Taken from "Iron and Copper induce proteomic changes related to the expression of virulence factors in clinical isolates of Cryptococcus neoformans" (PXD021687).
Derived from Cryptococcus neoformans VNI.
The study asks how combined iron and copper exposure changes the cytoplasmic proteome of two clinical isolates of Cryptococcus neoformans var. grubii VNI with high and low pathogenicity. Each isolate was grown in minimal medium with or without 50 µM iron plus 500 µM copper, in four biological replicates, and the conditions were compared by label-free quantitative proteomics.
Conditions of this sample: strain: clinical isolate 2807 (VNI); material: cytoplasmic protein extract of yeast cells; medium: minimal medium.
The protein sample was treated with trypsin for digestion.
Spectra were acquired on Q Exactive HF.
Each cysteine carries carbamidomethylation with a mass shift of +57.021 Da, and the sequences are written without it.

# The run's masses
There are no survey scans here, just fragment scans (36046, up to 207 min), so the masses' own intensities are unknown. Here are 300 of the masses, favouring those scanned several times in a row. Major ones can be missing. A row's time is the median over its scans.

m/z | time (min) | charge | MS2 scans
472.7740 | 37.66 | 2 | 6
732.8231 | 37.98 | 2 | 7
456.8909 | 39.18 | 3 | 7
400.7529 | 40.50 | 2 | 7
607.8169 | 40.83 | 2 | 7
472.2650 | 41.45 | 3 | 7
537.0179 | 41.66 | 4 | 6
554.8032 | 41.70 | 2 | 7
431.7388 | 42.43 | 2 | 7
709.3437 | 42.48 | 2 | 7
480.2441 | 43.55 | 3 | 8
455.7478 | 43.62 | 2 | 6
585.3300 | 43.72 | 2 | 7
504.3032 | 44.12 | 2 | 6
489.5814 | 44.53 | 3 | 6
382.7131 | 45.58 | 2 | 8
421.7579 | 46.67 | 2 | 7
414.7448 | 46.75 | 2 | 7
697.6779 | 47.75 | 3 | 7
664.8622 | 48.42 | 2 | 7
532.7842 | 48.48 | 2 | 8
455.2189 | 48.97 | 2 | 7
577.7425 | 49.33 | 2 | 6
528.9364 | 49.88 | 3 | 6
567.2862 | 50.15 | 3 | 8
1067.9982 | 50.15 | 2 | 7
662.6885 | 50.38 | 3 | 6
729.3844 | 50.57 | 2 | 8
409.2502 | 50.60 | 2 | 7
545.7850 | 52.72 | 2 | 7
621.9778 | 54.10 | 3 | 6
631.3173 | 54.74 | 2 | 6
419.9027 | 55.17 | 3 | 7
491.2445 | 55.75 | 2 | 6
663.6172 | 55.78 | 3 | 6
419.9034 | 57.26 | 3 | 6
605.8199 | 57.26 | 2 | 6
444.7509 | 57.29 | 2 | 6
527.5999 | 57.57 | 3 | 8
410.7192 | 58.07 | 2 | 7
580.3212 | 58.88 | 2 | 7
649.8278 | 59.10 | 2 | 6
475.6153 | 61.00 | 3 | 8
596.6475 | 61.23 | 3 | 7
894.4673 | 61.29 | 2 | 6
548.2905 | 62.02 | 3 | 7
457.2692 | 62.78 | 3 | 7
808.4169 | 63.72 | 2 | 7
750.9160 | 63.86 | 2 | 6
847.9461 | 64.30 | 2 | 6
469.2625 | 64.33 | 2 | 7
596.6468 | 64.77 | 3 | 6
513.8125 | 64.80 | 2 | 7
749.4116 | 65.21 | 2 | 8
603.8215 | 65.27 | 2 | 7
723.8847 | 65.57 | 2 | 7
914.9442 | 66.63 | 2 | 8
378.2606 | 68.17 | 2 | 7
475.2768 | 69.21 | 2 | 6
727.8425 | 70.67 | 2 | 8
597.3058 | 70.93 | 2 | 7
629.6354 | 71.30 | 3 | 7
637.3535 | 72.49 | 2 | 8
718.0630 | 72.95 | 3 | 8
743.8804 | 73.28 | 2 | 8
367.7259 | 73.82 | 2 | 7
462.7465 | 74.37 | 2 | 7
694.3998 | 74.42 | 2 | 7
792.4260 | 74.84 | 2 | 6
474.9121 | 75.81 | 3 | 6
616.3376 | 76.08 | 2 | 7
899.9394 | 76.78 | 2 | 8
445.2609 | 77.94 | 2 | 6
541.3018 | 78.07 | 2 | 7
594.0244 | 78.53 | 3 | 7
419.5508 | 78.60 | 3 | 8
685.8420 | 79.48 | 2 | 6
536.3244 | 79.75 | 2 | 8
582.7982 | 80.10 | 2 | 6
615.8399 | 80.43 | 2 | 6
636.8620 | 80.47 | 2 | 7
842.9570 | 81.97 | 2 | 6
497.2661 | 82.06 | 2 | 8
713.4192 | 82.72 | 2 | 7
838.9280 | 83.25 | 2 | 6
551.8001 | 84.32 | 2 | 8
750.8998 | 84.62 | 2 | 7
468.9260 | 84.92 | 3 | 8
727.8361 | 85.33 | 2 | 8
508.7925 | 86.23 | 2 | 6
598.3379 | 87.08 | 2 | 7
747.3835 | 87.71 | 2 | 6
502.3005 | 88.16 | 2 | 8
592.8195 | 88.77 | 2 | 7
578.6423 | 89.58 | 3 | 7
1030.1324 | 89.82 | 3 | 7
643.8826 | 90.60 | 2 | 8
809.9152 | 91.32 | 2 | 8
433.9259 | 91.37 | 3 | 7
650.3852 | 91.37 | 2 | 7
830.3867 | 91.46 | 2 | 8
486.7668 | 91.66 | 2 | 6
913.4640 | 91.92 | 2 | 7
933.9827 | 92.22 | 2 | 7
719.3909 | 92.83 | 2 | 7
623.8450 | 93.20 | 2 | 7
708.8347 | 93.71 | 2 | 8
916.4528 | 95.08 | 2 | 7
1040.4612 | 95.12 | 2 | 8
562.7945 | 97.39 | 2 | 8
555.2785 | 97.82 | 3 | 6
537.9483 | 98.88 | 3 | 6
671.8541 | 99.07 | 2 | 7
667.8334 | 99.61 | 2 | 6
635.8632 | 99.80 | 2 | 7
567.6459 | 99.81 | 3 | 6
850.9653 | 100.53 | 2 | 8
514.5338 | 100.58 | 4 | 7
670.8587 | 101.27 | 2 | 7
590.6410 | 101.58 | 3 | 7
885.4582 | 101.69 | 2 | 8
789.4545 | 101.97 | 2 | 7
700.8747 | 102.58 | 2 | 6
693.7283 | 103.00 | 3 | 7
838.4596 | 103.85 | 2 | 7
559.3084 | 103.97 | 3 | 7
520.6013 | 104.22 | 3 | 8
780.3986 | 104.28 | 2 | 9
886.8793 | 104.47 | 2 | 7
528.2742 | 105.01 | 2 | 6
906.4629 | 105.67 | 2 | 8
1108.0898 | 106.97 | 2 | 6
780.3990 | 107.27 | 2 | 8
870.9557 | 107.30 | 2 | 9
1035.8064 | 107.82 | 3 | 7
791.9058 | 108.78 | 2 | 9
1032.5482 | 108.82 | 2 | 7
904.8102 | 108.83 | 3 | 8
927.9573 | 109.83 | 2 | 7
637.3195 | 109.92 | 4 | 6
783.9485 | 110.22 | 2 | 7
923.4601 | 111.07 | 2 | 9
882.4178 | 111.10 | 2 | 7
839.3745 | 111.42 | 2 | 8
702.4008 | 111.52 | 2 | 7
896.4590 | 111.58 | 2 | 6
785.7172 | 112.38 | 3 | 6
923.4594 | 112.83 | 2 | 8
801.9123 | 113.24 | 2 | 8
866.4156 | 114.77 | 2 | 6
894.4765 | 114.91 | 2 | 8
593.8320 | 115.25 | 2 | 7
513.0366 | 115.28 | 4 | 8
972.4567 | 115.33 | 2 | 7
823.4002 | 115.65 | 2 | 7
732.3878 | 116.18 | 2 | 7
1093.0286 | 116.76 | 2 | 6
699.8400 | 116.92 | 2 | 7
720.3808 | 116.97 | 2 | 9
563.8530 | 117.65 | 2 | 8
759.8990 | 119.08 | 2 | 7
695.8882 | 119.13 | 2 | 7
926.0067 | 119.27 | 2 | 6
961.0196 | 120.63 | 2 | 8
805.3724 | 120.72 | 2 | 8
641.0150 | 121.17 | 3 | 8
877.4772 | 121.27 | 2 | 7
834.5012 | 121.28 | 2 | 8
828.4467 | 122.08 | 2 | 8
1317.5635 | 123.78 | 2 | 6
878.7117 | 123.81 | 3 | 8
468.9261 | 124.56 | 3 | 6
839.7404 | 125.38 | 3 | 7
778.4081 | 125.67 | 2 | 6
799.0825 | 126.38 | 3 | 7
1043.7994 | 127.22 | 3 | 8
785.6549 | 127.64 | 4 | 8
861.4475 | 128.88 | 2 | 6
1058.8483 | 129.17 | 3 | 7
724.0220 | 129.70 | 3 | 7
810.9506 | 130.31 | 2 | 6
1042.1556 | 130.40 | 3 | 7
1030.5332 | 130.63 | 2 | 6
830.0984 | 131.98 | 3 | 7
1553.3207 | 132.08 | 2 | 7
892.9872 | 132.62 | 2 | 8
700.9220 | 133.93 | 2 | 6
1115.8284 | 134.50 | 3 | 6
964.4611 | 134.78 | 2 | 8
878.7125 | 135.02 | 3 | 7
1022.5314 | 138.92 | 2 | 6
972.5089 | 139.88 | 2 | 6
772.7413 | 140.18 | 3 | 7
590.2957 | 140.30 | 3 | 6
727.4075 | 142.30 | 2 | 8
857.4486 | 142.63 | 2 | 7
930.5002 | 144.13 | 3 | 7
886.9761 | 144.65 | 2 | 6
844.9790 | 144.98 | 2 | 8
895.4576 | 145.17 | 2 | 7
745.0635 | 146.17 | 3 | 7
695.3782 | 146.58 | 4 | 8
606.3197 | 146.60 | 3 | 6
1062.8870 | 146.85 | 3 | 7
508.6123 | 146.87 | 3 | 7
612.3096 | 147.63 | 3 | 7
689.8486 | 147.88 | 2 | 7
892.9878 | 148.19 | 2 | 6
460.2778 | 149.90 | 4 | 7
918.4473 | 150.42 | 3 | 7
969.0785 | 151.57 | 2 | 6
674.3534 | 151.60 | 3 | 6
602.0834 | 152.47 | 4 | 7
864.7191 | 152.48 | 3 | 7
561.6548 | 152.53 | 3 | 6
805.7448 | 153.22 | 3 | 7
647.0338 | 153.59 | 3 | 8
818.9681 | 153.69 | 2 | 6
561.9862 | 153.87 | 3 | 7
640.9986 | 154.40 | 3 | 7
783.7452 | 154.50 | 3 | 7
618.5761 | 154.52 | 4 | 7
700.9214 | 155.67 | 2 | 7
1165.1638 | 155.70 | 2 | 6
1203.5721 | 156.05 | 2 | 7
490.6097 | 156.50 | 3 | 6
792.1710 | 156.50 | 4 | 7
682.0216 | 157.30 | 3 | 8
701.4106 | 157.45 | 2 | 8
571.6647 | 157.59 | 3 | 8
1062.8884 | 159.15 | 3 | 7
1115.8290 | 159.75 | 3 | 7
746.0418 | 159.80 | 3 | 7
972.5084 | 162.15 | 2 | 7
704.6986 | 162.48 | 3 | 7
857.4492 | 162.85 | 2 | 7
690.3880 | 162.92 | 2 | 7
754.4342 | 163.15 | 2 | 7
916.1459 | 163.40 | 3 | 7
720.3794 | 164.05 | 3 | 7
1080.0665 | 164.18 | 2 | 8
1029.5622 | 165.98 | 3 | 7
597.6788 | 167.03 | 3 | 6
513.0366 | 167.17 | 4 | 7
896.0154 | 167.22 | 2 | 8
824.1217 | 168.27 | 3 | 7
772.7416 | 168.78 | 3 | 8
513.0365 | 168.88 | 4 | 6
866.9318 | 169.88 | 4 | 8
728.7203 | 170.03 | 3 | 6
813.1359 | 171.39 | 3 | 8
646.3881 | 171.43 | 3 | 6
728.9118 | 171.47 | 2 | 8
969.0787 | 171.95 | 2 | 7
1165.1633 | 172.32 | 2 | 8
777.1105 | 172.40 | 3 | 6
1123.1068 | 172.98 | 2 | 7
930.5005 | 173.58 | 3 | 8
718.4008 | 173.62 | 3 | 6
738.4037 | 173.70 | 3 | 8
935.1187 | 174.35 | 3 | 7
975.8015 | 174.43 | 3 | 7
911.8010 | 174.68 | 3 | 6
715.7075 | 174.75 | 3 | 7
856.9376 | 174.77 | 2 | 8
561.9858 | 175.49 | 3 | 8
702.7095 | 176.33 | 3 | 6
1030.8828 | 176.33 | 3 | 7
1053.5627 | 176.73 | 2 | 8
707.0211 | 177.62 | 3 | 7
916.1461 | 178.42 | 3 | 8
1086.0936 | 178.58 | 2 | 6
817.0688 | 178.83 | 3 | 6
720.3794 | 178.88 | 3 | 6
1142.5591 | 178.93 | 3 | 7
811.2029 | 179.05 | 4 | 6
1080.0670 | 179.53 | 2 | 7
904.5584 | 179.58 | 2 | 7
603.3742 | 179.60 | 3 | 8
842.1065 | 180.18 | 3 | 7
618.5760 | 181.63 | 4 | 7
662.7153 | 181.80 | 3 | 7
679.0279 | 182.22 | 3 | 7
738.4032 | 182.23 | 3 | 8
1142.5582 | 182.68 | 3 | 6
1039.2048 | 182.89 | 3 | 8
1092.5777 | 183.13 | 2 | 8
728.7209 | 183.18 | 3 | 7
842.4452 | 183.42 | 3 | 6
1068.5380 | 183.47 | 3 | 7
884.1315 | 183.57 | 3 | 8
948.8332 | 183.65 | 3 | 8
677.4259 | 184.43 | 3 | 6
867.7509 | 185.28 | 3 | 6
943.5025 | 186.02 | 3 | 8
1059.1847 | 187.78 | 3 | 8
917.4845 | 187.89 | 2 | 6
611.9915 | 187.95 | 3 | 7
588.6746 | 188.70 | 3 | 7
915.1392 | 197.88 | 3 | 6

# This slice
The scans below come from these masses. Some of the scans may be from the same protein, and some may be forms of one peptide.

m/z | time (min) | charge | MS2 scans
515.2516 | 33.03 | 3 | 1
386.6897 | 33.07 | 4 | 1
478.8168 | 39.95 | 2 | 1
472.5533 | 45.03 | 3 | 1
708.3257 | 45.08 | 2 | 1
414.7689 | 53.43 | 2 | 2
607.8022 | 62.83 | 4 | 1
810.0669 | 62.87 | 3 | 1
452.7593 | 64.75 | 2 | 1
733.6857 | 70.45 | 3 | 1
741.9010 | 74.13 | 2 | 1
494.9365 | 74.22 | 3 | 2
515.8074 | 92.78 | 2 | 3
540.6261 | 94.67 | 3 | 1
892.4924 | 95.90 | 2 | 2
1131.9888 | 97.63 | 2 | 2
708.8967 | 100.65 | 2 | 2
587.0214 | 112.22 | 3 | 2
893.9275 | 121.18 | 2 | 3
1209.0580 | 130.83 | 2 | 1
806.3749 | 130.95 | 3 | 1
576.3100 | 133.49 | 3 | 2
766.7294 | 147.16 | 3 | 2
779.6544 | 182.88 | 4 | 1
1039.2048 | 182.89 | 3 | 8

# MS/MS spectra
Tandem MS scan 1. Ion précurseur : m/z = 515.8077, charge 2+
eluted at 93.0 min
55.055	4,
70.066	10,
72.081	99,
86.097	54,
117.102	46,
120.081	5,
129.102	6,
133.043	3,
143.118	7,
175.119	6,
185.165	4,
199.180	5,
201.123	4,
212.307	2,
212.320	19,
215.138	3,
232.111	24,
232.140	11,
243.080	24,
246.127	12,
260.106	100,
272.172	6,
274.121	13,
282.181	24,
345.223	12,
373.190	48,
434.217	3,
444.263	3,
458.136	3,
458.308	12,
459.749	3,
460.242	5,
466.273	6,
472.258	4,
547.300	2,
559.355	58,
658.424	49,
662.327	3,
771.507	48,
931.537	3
Assigned peaks: 72.081 (V immonium) | 86.097 (L/I immonium) | 133.043 (C(cam) immonium) | 175.119 (y1) | 201.123 (internal-VT) | 215.138 (internal-TL) | 232.111 (a2) | 232.140 (y2) | 246.127 (internal-CL-CO) | 260.106 (b2) | 274.121 (internal-CL) | 345.223 (y3) | 373.190 (b3) | 444.263 (a4) | 458.308 (y4) | 466.273 (y8++) | 472.258 (b4) | 559.355 (y5) | 658.424 (y6) | 771.507 (y7) | 931.537 (y8)
Best match: VCLVTLLGR (firm)
From: Phosphotransferase (CNAG_05480, J9VWU8)

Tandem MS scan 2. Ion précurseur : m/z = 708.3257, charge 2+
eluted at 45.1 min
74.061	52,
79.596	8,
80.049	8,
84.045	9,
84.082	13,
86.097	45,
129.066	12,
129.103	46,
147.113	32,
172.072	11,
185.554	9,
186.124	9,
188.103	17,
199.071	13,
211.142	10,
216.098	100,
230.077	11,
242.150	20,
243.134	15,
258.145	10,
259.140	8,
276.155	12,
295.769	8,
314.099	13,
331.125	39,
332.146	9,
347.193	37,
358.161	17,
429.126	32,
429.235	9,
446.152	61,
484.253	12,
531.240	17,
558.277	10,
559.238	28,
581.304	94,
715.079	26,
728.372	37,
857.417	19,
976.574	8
Assigned peaks: 74.061 (a1) | 84.045 (E-H2O immonium) | 84.082 (K-NH3 immonium) | 86.097 (L/I immonium) | 129.103 (y1-H2O) | 147.113 (y1) | 188.103 (a2) | 199.071 (b2-NH3) | 216.098 (b2) | 230.077 (internal-ND) | 243.134 (internal-IE) | 258.145 (y2-H2O) | 276.155 (y2) | 314.099 (b3-NH3) | 331.125 (b3) | 347.193 (y3) | 358.161 (internal-DIE) | 429.126 (b4-NH3) | 446.152 (b4) | 484.253 (y4) | 531.240 (a5) | 559.238 (b5) | 581.304 (y5) | 728.372 (y6) | 857.417 (y7)
Best match: TNDDIEFPHAEK (firm)
From: Phosphotransferase (CNAG_05480, J9VWU8)

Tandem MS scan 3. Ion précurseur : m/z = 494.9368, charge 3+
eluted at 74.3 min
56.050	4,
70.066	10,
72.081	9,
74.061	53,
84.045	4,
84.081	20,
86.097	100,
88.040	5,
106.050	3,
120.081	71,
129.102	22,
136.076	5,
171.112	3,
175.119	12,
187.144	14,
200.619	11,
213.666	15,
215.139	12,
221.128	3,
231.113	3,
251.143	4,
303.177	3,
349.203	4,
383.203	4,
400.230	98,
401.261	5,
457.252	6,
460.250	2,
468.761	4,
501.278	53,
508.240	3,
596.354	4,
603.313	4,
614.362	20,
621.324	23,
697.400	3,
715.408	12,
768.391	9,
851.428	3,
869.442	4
Assigned peaks: 70.066 (P immonium) | 74.061 (T immonium) | 84.045 (E-H2O immonium) | 84.081 (K-NH3 immonium) | 86.097 (L/I immonium) | 120.081 (F immonium) | 136.076 (Y immonium) | 175.119 (y1) | 187.144 (internal-TL-CO) | 200.619 (y3++) | 215.139 (internal-TL) | 251.143 (y4++) | 303.177 (y2) | 349.203 (y6-H2O++) | 383.203 (y3-NH3) | 400.230 (y3) | 501.278 (y4) | 508.240 (b4) | 596.354 (y5-H2O) | 603.313 (b5-H2O) | 614.362 (y5) | 621.324 (b5) | 697.400 (y6-H2O) | 715.408 (y6) | 768.391 (b6) | 851.428 (b7-H2O) | 869.442 (b7)
Best match: KYESLFTLTPQR (firm)
From: Phosphotransferase (CNAG_05480, J9VWU8)

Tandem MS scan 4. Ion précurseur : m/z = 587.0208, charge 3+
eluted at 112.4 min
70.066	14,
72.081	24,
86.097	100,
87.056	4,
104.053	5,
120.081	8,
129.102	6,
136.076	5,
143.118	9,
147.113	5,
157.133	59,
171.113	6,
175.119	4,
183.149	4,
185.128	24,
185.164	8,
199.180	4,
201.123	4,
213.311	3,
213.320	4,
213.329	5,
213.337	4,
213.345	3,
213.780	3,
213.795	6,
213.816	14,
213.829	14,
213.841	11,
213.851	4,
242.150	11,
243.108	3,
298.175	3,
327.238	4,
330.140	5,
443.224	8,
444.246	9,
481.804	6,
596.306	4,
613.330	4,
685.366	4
Assigned peaks: 70.066 (P immonium) | 86.097 (L/I immonium) | 87.056 (N immonium) | 129.102 (y1-H2O) | 143.118 (internal-IG-CO) | 147.113 (y1) | 157.133 (a2) | 171.113 (internal-IG) | 185.128 (b2) | 201.123 (internal-LS) | 242.150 (b3) | 243.108 (internal-NAG) | 330.140 (internal-SNAG) | 481.804 (y8++) | 685.366 (b14-NH3++)
Best match: AIGLSNAGIPIIEHIIK (good)
From: Aldo-keto reductase (CNAG_01257, J9VQN1)

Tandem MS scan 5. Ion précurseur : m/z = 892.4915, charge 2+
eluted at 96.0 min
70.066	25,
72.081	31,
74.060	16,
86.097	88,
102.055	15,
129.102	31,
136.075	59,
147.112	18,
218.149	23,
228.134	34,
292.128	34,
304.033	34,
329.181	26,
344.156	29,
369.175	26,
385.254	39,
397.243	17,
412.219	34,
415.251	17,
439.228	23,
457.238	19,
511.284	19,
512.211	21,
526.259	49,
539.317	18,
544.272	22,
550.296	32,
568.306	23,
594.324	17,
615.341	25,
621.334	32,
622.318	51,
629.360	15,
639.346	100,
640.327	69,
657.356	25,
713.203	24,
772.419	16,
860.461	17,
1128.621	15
Assigned peaks: 70.066 (P immonium) | 72.081 (V immonium) | 74.060 (T immonium) | 86.097 (L/I immonium) | 129.102 (y1-H2O) | 147.112 (y1) | 218.149 (y2) | 228.134 (b2) | 329.181 (b3) | 344.156 (internal-NTGA) | 369.175 (b4-NH3) | 439.228 (b5-H2O) | 457.238 (b5) | 526.259 (b6-H2O) | 544.272 (b6) | 629.360 (a7) | 639.346 (b7-H2O) | 640.327 (b7-NH3) | 657.356 (b7) | 860.461 (y8)
Best match: LNTGASIPAVGLGTWQAK (good)
From: Aldo-keto reductase (CNAG_01257, J9VQN1)

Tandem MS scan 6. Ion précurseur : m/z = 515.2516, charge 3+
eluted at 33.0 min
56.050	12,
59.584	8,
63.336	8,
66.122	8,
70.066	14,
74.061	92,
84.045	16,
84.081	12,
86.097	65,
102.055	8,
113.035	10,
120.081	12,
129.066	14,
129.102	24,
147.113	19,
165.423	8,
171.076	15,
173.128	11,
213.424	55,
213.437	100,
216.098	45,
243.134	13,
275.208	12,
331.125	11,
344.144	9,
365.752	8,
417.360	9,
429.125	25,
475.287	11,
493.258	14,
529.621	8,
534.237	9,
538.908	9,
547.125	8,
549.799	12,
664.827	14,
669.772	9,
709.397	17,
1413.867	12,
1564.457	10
Compared with scan 2, this peptide measures about 128.10 Da heavier. The peaks in common include scan 2's b2, b3 and y1. Moved by the same mass: that scan's y3 to 475.287 (y4 here), y5 to 709.397 (y6 here).
Assigned peaks: 70.066 (P immonium) | 74.061 (y1++) | 84.045 (E-H2O immonium) | 84.081 (K-NH3 immonium) | 86.097 (L/I immonium) | 102.055 (E immonium) | 120.081 (F immonium) | 129.102 (y1-H2O) | 147.113 (y1) | 216.098 (b2) | 243.134 (internal-IE) | 275.208 (y2) | 331.125 (b3) | 344.144 (internal-DDI) | 429.125 (b4-NH3) | 475.287 (y4) | 493.258 (y8++) | 549.799 (y9++) | 664.827 (y11++) | 709.397 (y6)
Best match: TNDDIEFPHAEKK (firm)
From: Phosphotransferase (CNAG_05480, J9VWU8)

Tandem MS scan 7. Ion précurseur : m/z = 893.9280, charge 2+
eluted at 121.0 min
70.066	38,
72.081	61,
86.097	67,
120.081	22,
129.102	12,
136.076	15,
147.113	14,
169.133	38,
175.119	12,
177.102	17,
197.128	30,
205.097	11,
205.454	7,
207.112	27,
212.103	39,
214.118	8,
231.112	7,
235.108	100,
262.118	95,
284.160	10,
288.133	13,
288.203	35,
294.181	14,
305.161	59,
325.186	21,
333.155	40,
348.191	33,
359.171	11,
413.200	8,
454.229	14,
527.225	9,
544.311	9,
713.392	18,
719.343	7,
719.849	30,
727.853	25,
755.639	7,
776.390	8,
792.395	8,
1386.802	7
Assigned peaks: 70.066 (P immonium) | 72.081 (V immonium) | 86.097 (L/I immonium) | 120.081 (F immonium) | 129.102 (y1-H2O) | 136.076 (Y immonium) | 147.113 (y1) | 177.102 (a2) | 205.097 (b2) | 212.103 (internal-PN) | 262.118 (b3) | 294.181 (y2) | 305.161 (a4) | 325.186 (internal-PNI) | 333.155 (b4) | 454.229 (internal-PNIE) | 527.225 (b6-NH3) | 719.343 (y13-NH3++) | 727.853 (y13++)
Best match: GFGAPNIEGYDVAAMFK (good)
From: Phosphotransferase (CNAG_05480, J9VWU8)

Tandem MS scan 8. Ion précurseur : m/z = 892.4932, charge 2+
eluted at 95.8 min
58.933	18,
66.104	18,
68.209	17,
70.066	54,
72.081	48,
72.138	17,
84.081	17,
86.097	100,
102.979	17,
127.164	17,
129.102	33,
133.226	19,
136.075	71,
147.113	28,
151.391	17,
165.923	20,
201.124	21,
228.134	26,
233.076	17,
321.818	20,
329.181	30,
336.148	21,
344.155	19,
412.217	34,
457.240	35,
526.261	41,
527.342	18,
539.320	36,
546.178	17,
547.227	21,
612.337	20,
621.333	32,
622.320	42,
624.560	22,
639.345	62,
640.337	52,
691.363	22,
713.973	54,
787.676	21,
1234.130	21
The same precursor as scan 5 and at about the same time. The peaks in common include that scan's b2, b3, b5 and y1.
Assigned peaks: 70.066 (P immonium) | 72.081 (V immonium) | 84.081 (K-NH3 immonium) | 86.097 (L/I immonium) | 129.102 (y1-H2O) | 147.113 (y1) | 201.124 (y2-NH3) | 228.134 (b2) | 329.181 (b3) | 344.155 (internal-NTGA) | 457.240 (b5) | 526.261 (b6-H2O) | 612.337 (y12-NH3++) | 639.345 (b7-H2O) | 640.337 (b7-NH3)
Best match: LNTGASIPAVGLGTWQAK (tentative)
From: Aldo-keto reductase (CNAG_01257, J9VQN1), if the peptide is right

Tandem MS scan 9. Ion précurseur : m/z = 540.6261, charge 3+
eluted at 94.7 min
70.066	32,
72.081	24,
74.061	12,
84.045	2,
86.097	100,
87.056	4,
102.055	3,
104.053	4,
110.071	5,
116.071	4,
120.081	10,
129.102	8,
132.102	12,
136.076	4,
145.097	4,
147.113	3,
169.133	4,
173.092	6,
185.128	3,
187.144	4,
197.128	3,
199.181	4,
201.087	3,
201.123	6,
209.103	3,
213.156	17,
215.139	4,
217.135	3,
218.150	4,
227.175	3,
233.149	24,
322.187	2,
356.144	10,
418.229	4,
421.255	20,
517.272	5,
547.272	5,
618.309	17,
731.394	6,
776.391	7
Assigned peaks: none made
Best match: no reliable match

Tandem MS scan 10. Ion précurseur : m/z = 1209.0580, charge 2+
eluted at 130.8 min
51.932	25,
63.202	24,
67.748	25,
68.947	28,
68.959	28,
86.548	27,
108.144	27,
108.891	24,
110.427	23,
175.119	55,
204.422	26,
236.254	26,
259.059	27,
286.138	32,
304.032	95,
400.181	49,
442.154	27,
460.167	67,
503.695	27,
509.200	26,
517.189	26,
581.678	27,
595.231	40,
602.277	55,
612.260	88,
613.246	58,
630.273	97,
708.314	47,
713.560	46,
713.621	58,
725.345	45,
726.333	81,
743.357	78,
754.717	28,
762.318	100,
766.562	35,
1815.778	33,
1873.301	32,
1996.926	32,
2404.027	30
Assigned peaks: 175.119 (y1) | 286.138 (internal-DGI) | 400.181 (internal-NDGI) | 442.154 (b4-H2O) | 460.167 (b4) | 517.189 (b5) | 602.277 (a6) | 612.260 (b6-H2O) | 613.246 (b6-NH3) | 630.273 (b6) | 725.345 (b7-H2O) | 726.333 (b7-NH3) | 743.357 (b7) | 762.318 (y6)
Best match: TENDGILPLGFTFSYPCSQDR (good)
From: Phosphotransferase (CNAG_05480, J9VWU8)

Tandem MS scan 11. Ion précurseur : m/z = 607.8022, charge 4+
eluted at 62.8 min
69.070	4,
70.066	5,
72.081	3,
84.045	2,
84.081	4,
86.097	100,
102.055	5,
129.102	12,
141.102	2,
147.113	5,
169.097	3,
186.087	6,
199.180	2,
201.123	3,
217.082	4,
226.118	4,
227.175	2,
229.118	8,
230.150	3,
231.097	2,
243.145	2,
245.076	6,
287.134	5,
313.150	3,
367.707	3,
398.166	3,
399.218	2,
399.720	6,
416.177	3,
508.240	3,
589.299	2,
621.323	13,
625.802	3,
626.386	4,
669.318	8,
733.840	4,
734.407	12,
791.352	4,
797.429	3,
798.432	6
Assigned peaks: 70.066 (P immonium) | 84.045 (E-H2O immonium) | 84.081 (K-NH3 immonium) | 86.097 (L/I immonium) | 102.055 (E immonium) | 129.102 (y1-H2O) | 147.113 (y1) | 199.180 (internal-II-CO) | 201.123 (internal-DI-CO) | 217.082 (internal-ES) | 227.175 (internal-II) | 229.118 (internal-DI) | 230.150 (b2) | 243.145 (internal-NK) | 245.076 (internal-DE) | 367.707 (b6++) | 508.240 (b4) | 621.323 (b5) | 625.802 (y11++) | 669.318 (y12++) | 733.840 (y13++) | 734.407 (b6) | 791.352 (y14++)
Best match: TKYDIIIDESSNKPGEQSFEK (good)
From: Phosphotransferase (CNAG_05480, J9VWU8)

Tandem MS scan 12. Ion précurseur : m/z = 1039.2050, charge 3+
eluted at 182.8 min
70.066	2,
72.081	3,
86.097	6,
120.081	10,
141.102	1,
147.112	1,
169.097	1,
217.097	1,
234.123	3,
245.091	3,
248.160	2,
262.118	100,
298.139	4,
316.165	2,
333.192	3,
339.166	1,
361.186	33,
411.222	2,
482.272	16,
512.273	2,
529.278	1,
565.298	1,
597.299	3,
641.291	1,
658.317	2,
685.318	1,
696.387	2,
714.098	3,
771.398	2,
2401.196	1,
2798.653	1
Assigned peaks: 70.066 (P immonium) | 72.081 (V immonium) | 86.097 (L/I immonium) | 120.081 (F immonium) | 141.102 (internal-PA-CO) | 147.112 (y1) | 169.097 (internal-PA) | 234.123 (a2) | 245.091 (b2-NH3) | 248.160 (y2) | 262.118 (b2) | 298.139 (internal-PAE) | 333.192 (a3) | 361.186 (b3) | 411.222 (internal-PAEL) | 482.272 (y4) | 512.273 (internal-PAELT) | 529.278 (b5) | 597.299 (y5) | 641.291 (b6-NH3) | 658.317 (b6) | 771.398 (b7)
Best match: FNVPAELTALINDTTGTLIASNYVDPHTK (good)
From: Phosphotransferase (CNAG_05480, J9VWU8)

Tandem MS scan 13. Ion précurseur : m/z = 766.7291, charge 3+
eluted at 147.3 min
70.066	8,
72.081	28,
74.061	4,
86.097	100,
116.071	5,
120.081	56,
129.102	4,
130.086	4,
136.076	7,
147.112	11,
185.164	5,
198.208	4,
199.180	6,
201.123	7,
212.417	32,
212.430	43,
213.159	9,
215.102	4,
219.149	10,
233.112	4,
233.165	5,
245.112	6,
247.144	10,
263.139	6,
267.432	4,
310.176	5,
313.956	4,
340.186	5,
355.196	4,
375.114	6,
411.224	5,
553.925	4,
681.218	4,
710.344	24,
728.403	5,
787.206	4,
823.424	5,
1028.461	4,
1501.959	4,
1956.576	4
Assigned peaks: 72.081 (V immonium) | 74.061 (y1++) | 86.097 (L/I immonium) | 120.081 (F immonium) | 129.102 (y1-H2O) | 130.086 (y1-NH3) | 136.076 (Y immonium) | 147.112 (y1) | 185.164 (a2) | 213.159 (b2) | 263.139 (y4++) | 310.176 (y2) | 375.114 (internal-DSGD) | 411.224 (y3) | 710.344 (y6) | 728.403 (b6) | 823.424 (y7)
Best match: LVLCELIDSGDLFLGQNTYK (good)
From: Phosphotransferase (CNAG_05480, J9VWU8)

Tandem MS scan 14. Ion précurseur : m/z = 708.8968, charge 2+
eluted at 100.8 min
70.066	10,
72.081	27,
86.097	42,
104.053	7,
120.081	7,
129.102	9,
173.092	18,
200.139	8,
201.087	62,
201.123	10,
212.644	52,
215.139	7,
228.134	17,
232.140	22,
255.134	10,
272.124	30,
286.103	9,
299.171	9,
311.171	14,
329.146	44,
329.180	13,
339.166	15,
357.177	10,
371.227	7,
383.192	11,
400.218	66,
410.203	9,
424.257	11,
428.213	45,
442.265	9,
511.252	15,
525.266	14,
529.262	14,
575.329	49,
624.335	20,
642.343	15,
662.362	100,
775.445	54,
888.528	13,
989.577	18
Assigned peaks: 72.081 (V immonium) | 86.097 (L/I immonium) | 104.053 (M immonium) | 173.092 (b2) | 329.146 (internal-AEGA) | 525.266 (b6-H2O) | 624.335 (b7-H2O) | 642.343 (b7) | 662.362 (y6) | 775.445 (y7)
Best match: TAEGALVLTLAAMR (tentative); TAEGAVLLTLAAMR (speculative)
From: Oxidoreductase (CNAG_04085, J9VPG8), if the peptide is right

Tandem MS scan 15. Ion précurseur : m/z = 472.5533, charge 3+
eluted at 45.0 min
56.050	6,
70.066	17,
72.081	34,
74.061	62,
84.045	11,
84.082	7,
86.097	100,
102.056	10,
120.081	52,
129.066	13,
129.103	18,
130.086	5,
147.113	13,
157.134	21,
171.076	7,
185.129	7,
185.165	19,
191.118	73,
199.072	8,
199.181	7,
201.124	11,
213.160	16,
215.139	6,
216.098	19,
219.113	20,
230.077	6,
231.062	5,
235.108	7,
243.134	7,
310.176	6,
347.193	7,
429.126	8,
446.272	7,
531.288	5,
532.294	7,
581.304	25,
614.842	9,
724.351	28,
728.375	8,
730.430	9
Same neutral mass as scan 2, in a different charge state and at about the same time. Shared peaks include scan 2's b2, y1, y3, y5 and y6.
Assigned peaks: 70.066 (P immonium) | 74.061 (y1++) | 84.045 (E-H2O immonium) | 84.082 (K-NH3 immonium) | 86.097 (L/I immonium) | 102.056 (E immonium) | 120.081 (F immonium) | 129.103 (y1-H2O) | 130.086 (y1-NH3) | 147.113 (y1) | 199.072 (b2-NH3) | 215.139 (internal-IE-CO) | 216.098 (b2) | 230.077 (internal-ND) | 231.062 (internal-DD) | 243.134 (internal-IE) | 347.193 (y3) | 429.126 (b4-NH3) | 581.304 (y5) | 728.375 (y6)
Best match: TNDDIEFPHAEK (good)
From: Phosphotransferase (CNAG_05480, J9VWU8)

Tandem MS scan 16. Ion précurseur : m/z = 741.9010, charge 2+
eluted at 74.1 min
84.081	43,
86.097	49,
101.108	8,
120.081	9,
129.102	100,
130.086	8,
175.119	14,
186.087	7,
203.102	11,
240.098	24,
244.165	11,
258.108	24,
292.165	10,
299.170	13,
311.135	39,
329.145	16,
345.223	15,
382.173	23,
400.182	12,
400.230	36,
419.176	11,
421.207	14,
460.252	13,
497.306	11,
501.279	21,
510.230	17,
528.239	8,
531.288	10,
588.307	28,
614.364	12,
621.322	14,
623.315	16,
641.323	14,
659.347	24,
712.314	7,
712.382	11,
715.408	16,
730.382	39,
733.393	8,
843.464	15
The same neutral mass as scan 3, in a different charge state and at about the same time. The peaks in common include scan 3's b5, y1, y3, y4, y5 and y6.
Assigned peaks: 84.081 (K-NH3 immonium) | 86.097 (L/I immonium) | 101.108 (a1) | 120.081 (F immonium) | 175.119 (y1) | 292.165 (b2) | 400.230 (y3) | 421.207 (b3) | 501.279 (y4) | 614.364 (y5) | 621.322 (b5) | 715.408 (y6) | 733.393 (p-NH3++)
Best match: KYESLFTLTPQR (firm)
From: Phosphotransferase (CNAG_05480, J9VWU8)

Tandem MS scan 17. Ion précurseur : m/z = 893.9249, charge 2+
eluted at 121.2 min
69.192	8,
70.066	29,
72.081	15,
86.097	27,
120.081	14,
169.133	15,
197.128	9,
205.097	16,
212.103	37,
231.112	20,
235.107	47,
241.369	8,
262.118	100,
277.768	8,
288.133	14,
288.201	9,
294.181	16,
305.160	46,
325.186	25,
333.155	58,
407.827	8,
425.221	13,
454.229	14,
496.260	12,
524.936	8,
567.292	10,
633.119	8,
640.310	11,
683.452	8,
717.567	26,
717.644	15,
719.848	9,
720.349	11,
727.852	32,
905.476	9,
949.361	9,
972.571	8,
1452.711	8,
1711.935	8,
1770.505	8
The same precursor as scan 7 and at about the same time. Shared peaks include that scan's b2, b3, b4, y2 and y13++.
Assigned peaks: 70.066 (P immonium) | 72.081 (V immonium) | 86.097 (L/I immonium) | 120.081 (F immonium) | 205.097 (b2) | 212.103 (internal-PN) | 262.118 (b3) | 294.181 (y2) | 305.160 (a4) | 325.186 (internal-PNI) | 333.155 (b4) | 425.221 (y3) | 454.229 (internal-PNIE) | 496.260 (y4) | 567.292 (y5) | 640.310 (b7-NH3) | 727.852 (y13++)
Best match: GFGAPNIEGYDVAAMFK (good)
From: Phosphotransferase (CNAG_05480, J9VWU8)

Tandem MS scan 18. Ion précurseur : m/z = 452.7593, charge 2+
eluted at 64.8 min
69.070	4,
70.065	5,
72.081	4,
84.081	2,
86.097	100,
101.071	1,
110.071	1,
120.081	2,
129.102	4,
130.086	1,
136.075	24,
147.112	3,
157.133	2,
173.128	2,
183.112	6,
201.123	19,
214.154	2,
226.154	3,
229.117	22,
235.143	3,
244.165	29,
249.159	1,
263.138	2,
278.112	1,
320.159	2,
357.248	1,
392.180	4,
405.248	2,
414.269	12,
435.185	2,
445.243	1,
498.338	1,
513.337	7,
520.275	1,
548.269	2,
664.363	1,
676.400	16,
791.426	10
Assigned peaks: 70.065 (P immonium) | 72.081 (V immonium) | 84.081 (K-NH3 immonium) | 86.097 (L/I immonium) | 129.102 (y1-H2O) | 130.086 (y1-NH3) | 136.075 (Y immonium) | 147.112 (y1) | 201.123 (a2) | 226.154 (y2-H2O) | 229.117 (b2) | 235.143 (internal-YV-CO) | 244.165 (y2) | 263.138 (internal-YV) | 320.159 (internal-YVG) | 357.248 (y3) | 392.180 (b3) | 414.269 (y4) | 435.185 (internal-DYVG) | 513.337 (y5) | 520.275 (a5) | 548.269 (b5) | 676.400 (y6) | 791.426 (y7)
Best match: IDYVGLPK (firm)
From: Phosphotransferase (CNAG_05480, J9VWU8)

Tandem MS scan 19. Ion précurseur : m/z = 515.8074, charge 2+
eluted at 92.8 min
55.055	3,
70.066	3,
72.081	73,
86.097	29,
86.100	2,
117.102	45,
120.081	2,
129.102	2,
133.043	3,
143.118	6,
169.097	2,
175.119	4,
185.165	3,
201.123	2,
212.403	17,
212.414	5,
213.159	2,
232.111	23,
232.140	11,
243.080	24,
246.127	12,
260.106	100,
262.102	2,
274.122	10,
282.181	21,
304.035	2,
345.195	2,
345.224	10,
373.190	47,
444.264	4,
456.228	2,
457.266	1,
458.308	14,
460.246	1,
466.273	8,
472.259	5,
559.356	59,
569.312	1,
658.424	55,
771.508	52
Same precursor as scan 1 and at about the same time. Recurring here: that scan's y1, y2, y3, y4, y5, y6, y7 and y8++.
Assigned peaks: 72.081 (V immonium) | 86.097 (L/I immonium) | 133.043 (C(cam) immonium) | 175.119 (y1) | 185.165 (internal-LV-CO) | 201.123 (internal-VT) | 213.159 (internal-LV) | 232.111 (a2) | 232.140 (y2) | 246.127 (internal-CL-CO) | 260.106 (b2) | 274.122 (internal-CL) | 345.195 (a3) | 345.224 (y3) | 373.190 (b3) | 444.264 (a4) | 457.266 (y8-H2O++) | 458.308 (y4) | 466.273 (y8++) | 472.259 (b4) | 559.356 (y5) | 658.424 (y6) | 771.508 (y7)
Best match: VCLVTLLGR (firm)
From: Phosphotransferase (CNAG_05480, J9VWU8)

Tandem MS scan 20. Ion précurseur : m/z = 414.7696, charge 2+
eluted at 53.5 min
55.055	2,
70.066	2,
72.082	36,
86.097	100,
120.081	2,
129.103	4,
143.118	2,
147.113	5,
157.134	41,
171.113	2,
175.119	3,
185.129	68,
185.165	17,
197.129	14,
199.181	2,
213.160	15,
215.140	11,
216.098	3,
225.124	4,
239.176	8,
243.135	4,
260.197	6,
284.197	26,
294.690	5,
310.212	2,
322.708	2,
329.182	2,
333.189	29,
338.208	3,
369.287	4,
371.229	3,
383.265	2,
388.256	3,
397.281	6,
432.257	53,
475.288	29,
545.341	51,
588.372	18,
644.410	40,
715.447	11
Assigned peaks: 72.082 (V immonium) | 86.097 (L/I immonium) | 143.118 (internal-AV-CO) | 157.134 (a2) | 171.113 (internal-AV) | 175.119 (y1) | 185.129 (b2) | 185.165 (internal-VL-CO) | 213.160 (internal-VL) | 284.197 (b3) | 322.708 (y6++) | 333.189 (y3) | 369.287 (a4) | 371.229 (internal-LVGT) | 383.265 (internal-AVLV) | 397.281 (b4) | 432.257 (y4) | 545.341 (y5) | 644.410 (y6) | 715.447 (y7)
Best match: LAVLVGTR (firm)
From: Phosphotransferase (CNAG_05480, J9VWU8)

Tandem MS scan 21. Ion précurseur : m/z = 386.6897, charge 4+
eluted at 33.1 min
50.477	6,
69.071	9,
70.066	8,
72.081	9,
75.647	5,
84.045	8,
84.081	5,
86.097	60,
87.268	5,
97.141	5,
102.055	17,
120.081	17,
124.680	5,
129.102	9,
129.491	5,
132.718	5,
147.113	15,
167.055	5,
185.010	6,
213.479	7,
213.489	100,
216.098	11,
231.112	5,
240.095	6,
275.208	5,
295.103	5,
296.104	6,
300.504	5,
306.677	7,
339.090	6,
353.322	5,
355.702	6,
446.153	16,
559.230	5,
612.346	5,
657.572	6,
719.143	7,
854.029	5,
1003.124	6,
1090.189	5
The same neutral mass as scan 6, at another charge and at about the same time. Recurring here: that scan's b2, y1 and y2.
Assigned peaks: 70.066 (P immonium) | 84.045 (E-H2O immonium) | 84.081 (K-NH3 immonium) | 86.097 (L/I immonium) | 102.055 (E immonium) | 120.081 (F immonium) | 129.102 (y1-H2O) | 147.113 (y1) | 216.098 (b2) | 275.208 (y2) | 306.677 (y5++) | 446.153 (b4) | 559.230 (b5) | 612.346 (y5)
Best match: TNDDIEFPHAEKK (firm)
From: Phosphotransferase (CNAG_05480, J9VWU8)

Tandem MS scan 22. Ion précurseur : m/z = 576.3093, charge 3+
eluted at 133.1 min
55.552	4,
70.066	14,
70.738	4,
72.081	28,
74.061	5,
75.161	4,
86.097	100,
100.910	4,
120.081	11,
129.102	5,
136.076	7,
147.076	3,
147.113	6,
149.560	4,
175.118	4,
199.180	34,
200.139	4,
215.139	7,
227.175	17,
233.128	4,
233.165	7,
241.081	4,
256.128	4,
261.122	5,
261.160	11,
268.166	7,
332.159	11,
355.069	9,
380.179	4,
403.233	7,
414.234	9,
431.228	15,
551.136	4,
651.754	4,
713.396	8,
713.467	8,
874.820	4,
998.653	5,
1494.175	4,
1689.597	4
Assigned peaks: none made
Best match: unknown

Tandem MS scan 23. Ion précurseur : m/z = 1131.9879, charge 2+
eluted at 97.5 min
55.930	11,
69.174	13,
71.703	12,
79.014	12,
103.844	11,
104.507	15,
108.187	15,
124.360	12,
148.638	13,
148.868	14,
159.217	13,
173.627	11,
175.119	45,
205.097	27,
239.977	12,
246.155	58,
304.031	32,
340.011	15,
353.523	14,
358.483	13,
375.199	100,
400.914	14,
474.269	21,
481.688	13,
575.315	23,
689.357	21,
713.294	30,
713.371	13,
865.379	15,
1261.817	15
Assigned peaks: 175.119 (y1) | 205.097 (b2) | 246.155 (y2) | 375.199 (y3) | 474.269 (y4) | 575.315 (y5) | 689.357 (y6) | 865.379 (y15++)
Best match: GFVDDTENQFCGGFNTVEAR (good)
From: Copper acquisition factor BIM1 (BIM1, J9VHN6)

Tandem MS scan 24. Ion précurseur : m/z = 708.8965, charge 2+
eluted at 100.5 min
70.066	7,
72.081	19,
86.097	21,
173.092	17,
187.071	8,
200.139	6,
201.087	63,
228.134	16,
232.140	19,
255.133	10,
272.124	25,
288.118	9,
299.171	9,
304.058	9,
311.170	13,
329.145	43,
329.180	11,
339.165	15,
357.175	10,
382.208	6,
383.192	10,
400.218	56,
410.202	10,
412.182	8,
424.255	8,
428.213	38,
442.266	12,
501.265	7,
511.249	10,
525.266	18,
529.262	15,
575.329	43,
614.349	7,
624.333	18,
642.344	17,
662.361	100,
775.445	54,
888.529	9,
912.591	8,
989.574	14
Assigned peaks: 72.081 (V immonium) | 86.097 (L/I immonium) | 173.092 (b2) | 329.145 (internal-AEGA) | 412.182 (b5-H2O) | 525.266 (b6-H2O) | 614.349 (y12-NH3++) | 624.333 (b7-H2O) | 642.344 (b7) | 662.361 (y6) | 775.445 (y7)
Best match: TAEGALVLTLAAMR (tentative)
From: Oxidoreductase (CNAG_04085, J9VPG8), if the peptide is right

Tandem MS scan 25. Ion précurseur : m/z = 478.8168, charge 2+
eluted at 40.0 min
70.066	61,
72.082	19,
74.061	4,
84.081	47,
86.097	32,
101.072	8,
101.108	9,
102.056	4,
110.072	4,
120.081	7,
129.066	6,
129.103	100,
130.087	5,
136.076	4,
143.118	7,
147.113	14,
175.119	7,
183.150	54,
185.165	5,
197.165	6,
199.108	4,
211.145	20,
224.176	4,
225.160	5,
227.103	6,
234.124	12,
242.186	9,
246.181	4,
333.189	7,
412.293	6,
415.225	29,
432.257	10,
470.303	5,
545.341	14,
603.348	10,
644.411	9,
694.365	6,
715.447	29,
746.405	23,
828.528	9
Compared with scan 20, the neutral mass is about 128.09 Da heavier. Shared peaks include that scan's y1, y3, y4, y5, y6 and y7. Moved by the same mass: scan 20's b3 to 412.293 (b4 here).
Assigned peaks: 72.082 (V immonium) | 74.061 (T immonium) | 84.081 (K-NH3 immonium) | 86.097 (L/I immonium) | 101.108 (a1) | 175.119 (y1) | 224.176 (b2-H2O) | 225.160 (b2-NH3) | 242.186 (b2) | 333.189 (y3) | 412.293 (b4) | 432.257 (y4) | 470.303 (p-NH3++) | 545.341 (y5) | 644.411 (y6) | 715.447 (y7) | 828.528 (y8)
Best match: KLAVLVGTR (firm)
From: Phosphotransferase (CNAG_05480, J9VWU8)

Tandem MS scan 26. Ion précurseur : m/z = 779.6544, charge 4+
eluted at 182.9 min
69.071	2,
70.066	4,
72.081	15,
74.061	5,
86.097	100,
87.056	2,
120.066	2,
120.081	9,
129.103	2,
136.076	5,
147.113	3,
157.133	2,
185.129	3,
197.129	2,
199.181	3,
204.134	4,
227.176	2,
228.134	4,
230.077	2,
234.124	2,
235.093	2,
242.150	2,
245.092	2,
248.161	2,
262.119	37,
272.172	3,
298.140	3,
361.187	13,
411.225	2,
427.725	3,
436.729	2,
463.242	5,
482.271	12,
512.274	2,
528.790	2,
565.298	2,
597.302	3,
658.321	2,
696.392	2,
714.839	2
The same neutral mass as scan 12, in a different charge state and at about the same time. Shared peaks include scan 12's b2, b3, b6, y1, y2, y4 and y5.
Assigned peaks: 70.066 (P immonium) | 72.081 (V immonium) | 74.061 (y1++) | 86.097 (L/I immonium) | 87.056 (N immonium) | 120.081 (F immonium) | 129.103 (y1-H2O) | 136.076 (Y immonium) | 147.113 (y1) | 157.133 (internal-AL-CO) | 185.129 (internal-AL) | 197.129 (internal-VP) | 199.181 (internal-LI-CO) | 227.176 (internal-LI) | 228.134 (internal-IN) | 230.077 (internal-ND) | 234.124 (a2) | 245.092 (b2-NH3) | 248.161 (y2) | 262.119 (b2) | 298.140 (internal-PAE) | 361.187 (b3) | 411.225 (internal-PAEL) | 482.271 (y4) | 512.274 (internal-PAELT) | 597.302 (y5) | 658.321 (b6)
Best match: FNVPAELTALINDTTGTLIASNYVDPHTK (good)
From: Phosphotransferase (CNAG_05480, J9VWU8)

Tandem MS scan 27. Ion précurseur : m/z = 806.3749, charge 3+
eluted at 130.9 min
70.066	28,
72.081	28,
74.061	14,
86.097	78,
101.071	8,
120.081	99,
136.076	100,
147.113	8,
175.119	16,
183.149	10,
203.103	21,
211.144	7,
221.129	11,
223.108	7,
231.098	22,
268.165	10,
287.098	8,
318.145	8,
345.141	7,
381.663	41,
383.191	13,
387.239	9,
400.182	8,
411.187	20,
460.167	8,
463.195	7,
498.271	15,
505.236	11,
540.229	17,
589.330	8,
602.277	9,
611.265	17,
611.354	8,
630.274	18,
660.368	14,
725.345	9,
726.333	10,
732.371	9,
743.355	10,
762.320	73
The same neutral mass as scan 10, at another charge and at about the same time. Recurring here: that scan's b4, b6, b7, y1 and y6.
Assigned peaks: 70.066 (P immonium) | 74.061 (a1) | 86.097 (L/I immonium) | 101.071 (Q immonium) | 120.081 (F immonium) | 136.076 (Y immonium) | 175.119 (y1) | 183.149 (internal-LP-CO) | 203.103 (a2) | 211.144 (internal-LP) | 231.098 (b2) | 268.165 (internal-PLG) | 287.098 (internal-NDG) | 345.141 (b3) | 381.663 (y6++) | 400.182 (internal-NDGI) | 460.167 (b4) | 463.195 (y7++) | 505.236 (y4) | 602.277 (a6) | 630.274 (b6) | 725.345 (b7-H2O) | 726.333 (b7-NH3) | 743.355 (b7) | 762.320 (y6)
Best match: TENDGILPLGFTFSYPCSQDR (good)
From: Phosphotransferase (CNAG_05480, J9VWU8)

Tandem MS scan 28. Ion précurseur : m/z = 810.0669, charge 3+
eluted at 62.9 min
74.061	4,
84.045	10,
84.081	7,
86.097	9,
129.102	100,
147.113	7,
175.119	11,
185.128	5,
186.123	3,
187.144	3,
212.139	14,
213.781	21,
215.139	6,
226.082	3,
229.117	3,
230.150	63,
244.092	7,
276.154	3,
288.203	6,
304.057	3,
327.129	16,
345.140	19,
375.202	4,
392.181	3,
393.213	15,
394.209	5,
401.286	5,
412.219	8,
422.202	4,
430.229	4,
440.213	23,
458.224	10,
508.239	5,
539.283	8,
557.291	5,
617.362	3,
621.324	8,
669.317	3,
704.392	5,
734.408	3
The same neutral mass as scan 11, in a different charge state and at about the same time. The peaks in common include scan 11's b2, b4, b5, b6, y1 and y12++.
Assigned peaks: 74.061 (y1++) | 84.045 (E-H2O immonium) | 84.081 (K-NH3 immonium) | 86.097 (L/I immonium) | 129.102 (y1-H2O) | 147.113 (y1) | 212.139 (b2-H2O) | 230.150 (b2) | 276.154 (y2) | 375.202 (b3-H2O) | 392.181 (internal-YDI) | 393.213 (b3) | 412.219 (internal-KPGE) | 508.239 (b4) | 621.324 (b5) | 669.317 (y12++) | 734.408 (b6)
Best match: TKYDIIIDESSNKPGEQSFEK (good)
From: Phosphotransferase (CNAG_05480, J9VWU8)
Apparently also in the isolation window: ENTIVNNESSEIIR, 2+, precursor 809.41. Ions: 175.119 (y1) | 244.092 (b2) | 288.203 (y2) | 345.140 (b3) | 401.286 (y3) | 458.224 (b4) | 557.291 (b5) | 617.362 (y5) | 704.392 (y6)

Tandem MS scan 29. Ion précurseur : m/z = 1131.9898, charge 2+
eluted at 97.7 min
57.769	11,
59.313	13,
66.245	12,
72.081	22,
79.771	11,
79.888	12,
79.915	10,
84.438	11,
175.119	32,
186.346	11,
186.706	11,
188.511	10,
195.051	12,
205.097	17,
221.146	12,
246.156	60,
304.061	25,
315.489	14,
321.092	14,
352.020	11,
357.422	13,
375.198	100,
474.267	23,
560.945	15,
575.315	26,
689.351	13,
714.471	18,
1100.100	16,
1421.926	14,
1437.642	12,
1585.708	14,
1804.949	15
Same precursor as scan 23 and at about the same time. The peaks in common include scan 23's b2, y1, y2, y3, y4, y5 and y6.
Assigned peaks: 72.081 (V immonium) | 175.119 (y1) | 205.097 (b2) | 246.156 (y2) | 375.198 (y3) | 474.267 (y4) | 575.315 (y5) | 689.351 (y6)
Best match: GFVDDTENQFCGGFNTVEAR (good)
From: Copper acquisition factor BIM1 (BIM1, J9VHN6)

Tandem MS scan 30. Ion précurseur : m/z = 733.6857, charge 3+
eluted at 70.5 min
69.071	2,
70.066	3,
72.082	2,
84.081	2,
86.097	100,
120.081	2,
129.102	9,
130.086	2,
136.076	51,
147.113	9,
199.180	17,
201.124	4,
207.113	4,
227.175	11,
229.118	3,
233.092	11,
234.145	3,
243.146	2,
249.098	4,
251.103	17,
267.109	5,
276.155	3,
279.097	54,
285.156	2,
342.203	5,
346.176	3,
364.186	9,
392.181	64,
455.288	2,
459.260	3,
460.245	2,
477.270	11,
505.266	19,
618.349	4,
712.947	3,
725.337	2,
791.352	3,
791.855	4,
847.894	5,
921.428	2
Compared with scan 28, the neutral mass is about 229.14 Da lighter. Shared peaks include scan 28's y1 and y2. Shifted by that mass: scan 28's b4 to 279.097 (b2 here), b5 to 392.181 (b3 here), b6 to 505.266 (b4 here).
Assigned peaks: 70.066 (P immonium) | 84.081 (K-NH3 immonium) | 86.097 (L/I immonium) | 120.081 (F immonium) | 129.102 (y1-H2O) | 130.086 (y1-NH3) | 136.076 (Y immonium) | 147.113 (y1) | 199.180 (internal-II-CO) | 201.124 (internal-DI-CO) | 227.175 (internal-II) | 229.118 (internal-DI) | 243.146 (internal-NK) | 251.103 (a2) | 276.155 (y2) | 279.097 (b2) | 342.203 (internal-DII) | 364.186 (a3) | 392.181 (b3) | 455.288 (internal-DIII) | 477.270 (a4) | 505.266 (b4) | 618.349 (b5) | 791.352 (y14++) | 791.855 (y14++ 13C) | 847.894 (y15++) | 921.428 (y8)
Best match: YDIIIDESSNKPGEQSFEK (good)
From: Phosphotransferase (CNAG_05480, J9VWU8)

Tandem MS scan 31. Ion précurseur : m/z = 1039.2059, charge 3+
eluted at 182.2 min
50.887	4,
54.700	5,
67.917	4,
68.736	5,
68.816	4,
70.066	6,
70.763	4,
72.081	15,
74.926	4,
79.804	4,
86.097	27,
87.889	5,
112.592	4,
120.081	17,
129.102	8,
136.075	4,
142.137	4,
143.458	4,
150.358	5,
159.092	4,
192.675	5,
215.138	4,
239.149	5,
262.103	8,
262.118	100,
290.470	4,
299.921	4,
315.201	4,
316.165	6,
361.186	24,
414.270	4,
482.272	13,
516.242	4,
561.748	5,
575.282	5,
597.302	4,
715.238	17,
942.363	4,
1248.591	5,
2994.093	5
Same precursor as scan 12. Recurring here: scan 12's b2, b3, y4 and y5.
Assigned peaks: 70.066 (P immonium) | 72.081 (V immonium) | 86.097 (L/I immonium) | 120.081 (F immonium) | 129.102 (y1-H2O) | 136.075 (Y immonium) | 215.138 (internal-LT) | 262.118 (b2) | 361.186 (b3) | 482.272 (y4) | 597.302 (y5)
Best match: FNVPAELTALINDTTGTLIASNYVDPHTK (tentative)
From: Phosphotransferase (CNAG_05480, J9VWU8), if the peptide is right

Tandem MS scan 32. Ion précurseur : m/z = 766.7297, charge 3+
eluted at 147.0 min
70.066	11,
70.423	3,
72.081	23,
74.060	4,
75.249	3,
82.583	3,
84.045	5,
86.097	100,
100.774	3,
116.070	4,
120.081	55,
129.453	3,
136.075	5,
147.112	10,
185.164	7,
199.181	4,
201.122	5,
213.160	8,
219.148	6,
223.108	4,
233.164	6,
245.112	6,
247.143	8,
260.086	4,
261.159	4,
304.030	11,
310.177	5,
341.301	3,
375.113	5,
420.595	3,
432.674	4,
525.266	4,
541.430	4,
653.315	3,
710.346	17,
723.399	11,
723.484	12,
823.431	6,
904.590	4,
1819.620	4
Same precursor as scan 13 and at about the same time. The peaks in common include scan 13's b2, y1, y1++, y2, y6 and y7.
Assigned peaks: 72.081 (V immonium) | 74.060 (y1++) | 84.045 (E-H2O immonium) | 86.097 (L/I immonium) | 120.081 (F immonium) | 136.075 (Y immonium) | 147.112 (y1) | 185.164 (a2) | 213.160 (b2) | 233.164 (internal-LF-CO) | 260.086 (internal-DSG) | 261.159 (internal-LF) | 310.177 (y2) | 375.113 (internal-DSGD) | 525.266 (y4) | 710.346 (y6) | 823.431 (y7)
Best match: LVLCELIDSGDLFLGQNTYK (good)
From: Phosphotransferase (CNAG_05480, J9VWU8)

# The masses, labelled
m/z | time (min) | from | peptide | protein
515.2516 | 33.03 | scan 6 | TNDDIEFPHAEKK | Phosphotransferase (J9VWU8)
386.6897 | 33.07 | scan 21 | TNDDIEFPHAEKK | Phosphotransferase (J9VWU8)
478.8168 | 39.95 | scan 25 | KLAVLVGTR | Phosphotransferase (J9VWU8)
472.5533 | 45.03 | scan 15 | TNDDIEFPHAEK | Phosphotransferase (J9VWU8)
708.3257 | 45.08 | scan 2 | TNDDIEFPHAEK | Phosphotransferase (J9VWU8)
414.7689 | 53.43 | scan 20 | LAVLVGTR | Phosphotransferase (J9VWU8)
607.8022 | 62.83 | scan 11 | TKYDIIIDESSNKPGEQSFEK | Phosphotransferase (J9VWU8)
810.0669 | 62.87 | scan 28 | TKYDIIIDESSNKPGEQSFEK | Phosphotransferase (J9VWU8)
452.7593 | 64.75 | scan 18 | IDYVGLPK | Phosphotransferase (J9VWU8)
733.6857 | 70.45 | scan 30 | YDIIIDESSNKPGEQSFEK | Phosphotransferase (J9VWU8)
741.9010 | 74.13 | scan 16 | KYESLFTLTPQR | Phosphotransferase (J9VWU8)
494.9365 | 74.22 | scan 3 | KYESLFTLTPQR | Phosphotransferase (J9VWU8)
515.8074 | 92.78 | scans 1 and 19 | VCLVTLLGR | Phosphotransferase (J9VWU8)
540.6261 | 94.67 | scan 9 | unknown | -
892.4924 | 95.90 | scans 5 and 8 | LNTGASIPAVGLGTWQAK | Aldo-keto reductase (J9VQN1)
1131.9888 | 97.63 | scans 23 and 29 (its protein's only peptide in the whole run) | GFVDDTENQFCGGFNTVEAR | BIM1 (rests on one peptide)
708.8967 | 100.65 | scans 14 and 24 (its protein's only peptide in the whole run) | TAEGALVLTLAAMR (uncertain) | Oxidoreductase (J9VPG8), if the peptide is right (rests on one peptide)
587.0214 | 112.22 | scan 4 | AIGLSNAGIPIIEHIIK | Aldo-keto reductase (J9VQN1)
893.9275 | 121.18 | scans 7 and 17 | GFGAPNIEGYDVAAMFK | Phosphotransferase (J9VWU8)
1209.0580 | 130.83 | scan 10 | TENDGILPLGFTFSYPCSQDR | Phosphotransferase (J9VWU8)
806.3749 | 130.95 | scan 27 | TENDGILPLGFTFSYPCSQDR | Phosphotransferase (J9VWU8)
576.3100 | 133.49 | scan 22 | unknown | -
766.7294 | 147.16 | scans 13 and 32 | LVLCELIDSGDLFLGQNTYK | Phosphotransferase (J9VWU8)
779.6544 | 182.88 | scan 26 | FNVPAELTALINDTTGTLIASNYVDPHTK | Phosphotransferase (J9VWU8)
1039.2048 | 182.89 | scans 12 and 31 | FNVPAELTALINDTTGTLIASNYVDPHTK | Phosphotransferase (J9VWU8)

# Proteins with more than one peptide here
- Scans 1, 2, 3, 6, 7, 10, 11, 12, 13, 15, 16, 17, 18, 19, 20, 21, 25, 26, 27, 28, 30 and 32: 13 peptides of Phosphotransferase (CNAG_05480, J9VWU8). These scans cover residues 88-100, 108-119, 173-181, 224-244, 256-272, 278-306, 329-336, 360-380, 393-412 and 460-468 of its 557 residues. Scan 31 may belong here too.
- Scans 4 and 5: 2 peptides of Aldo-keto reductase (CNAG_01257, J9VQN1). These scans cover residues 9-26 and 155-171 of its 321 residues. Scan 8 may belong here too.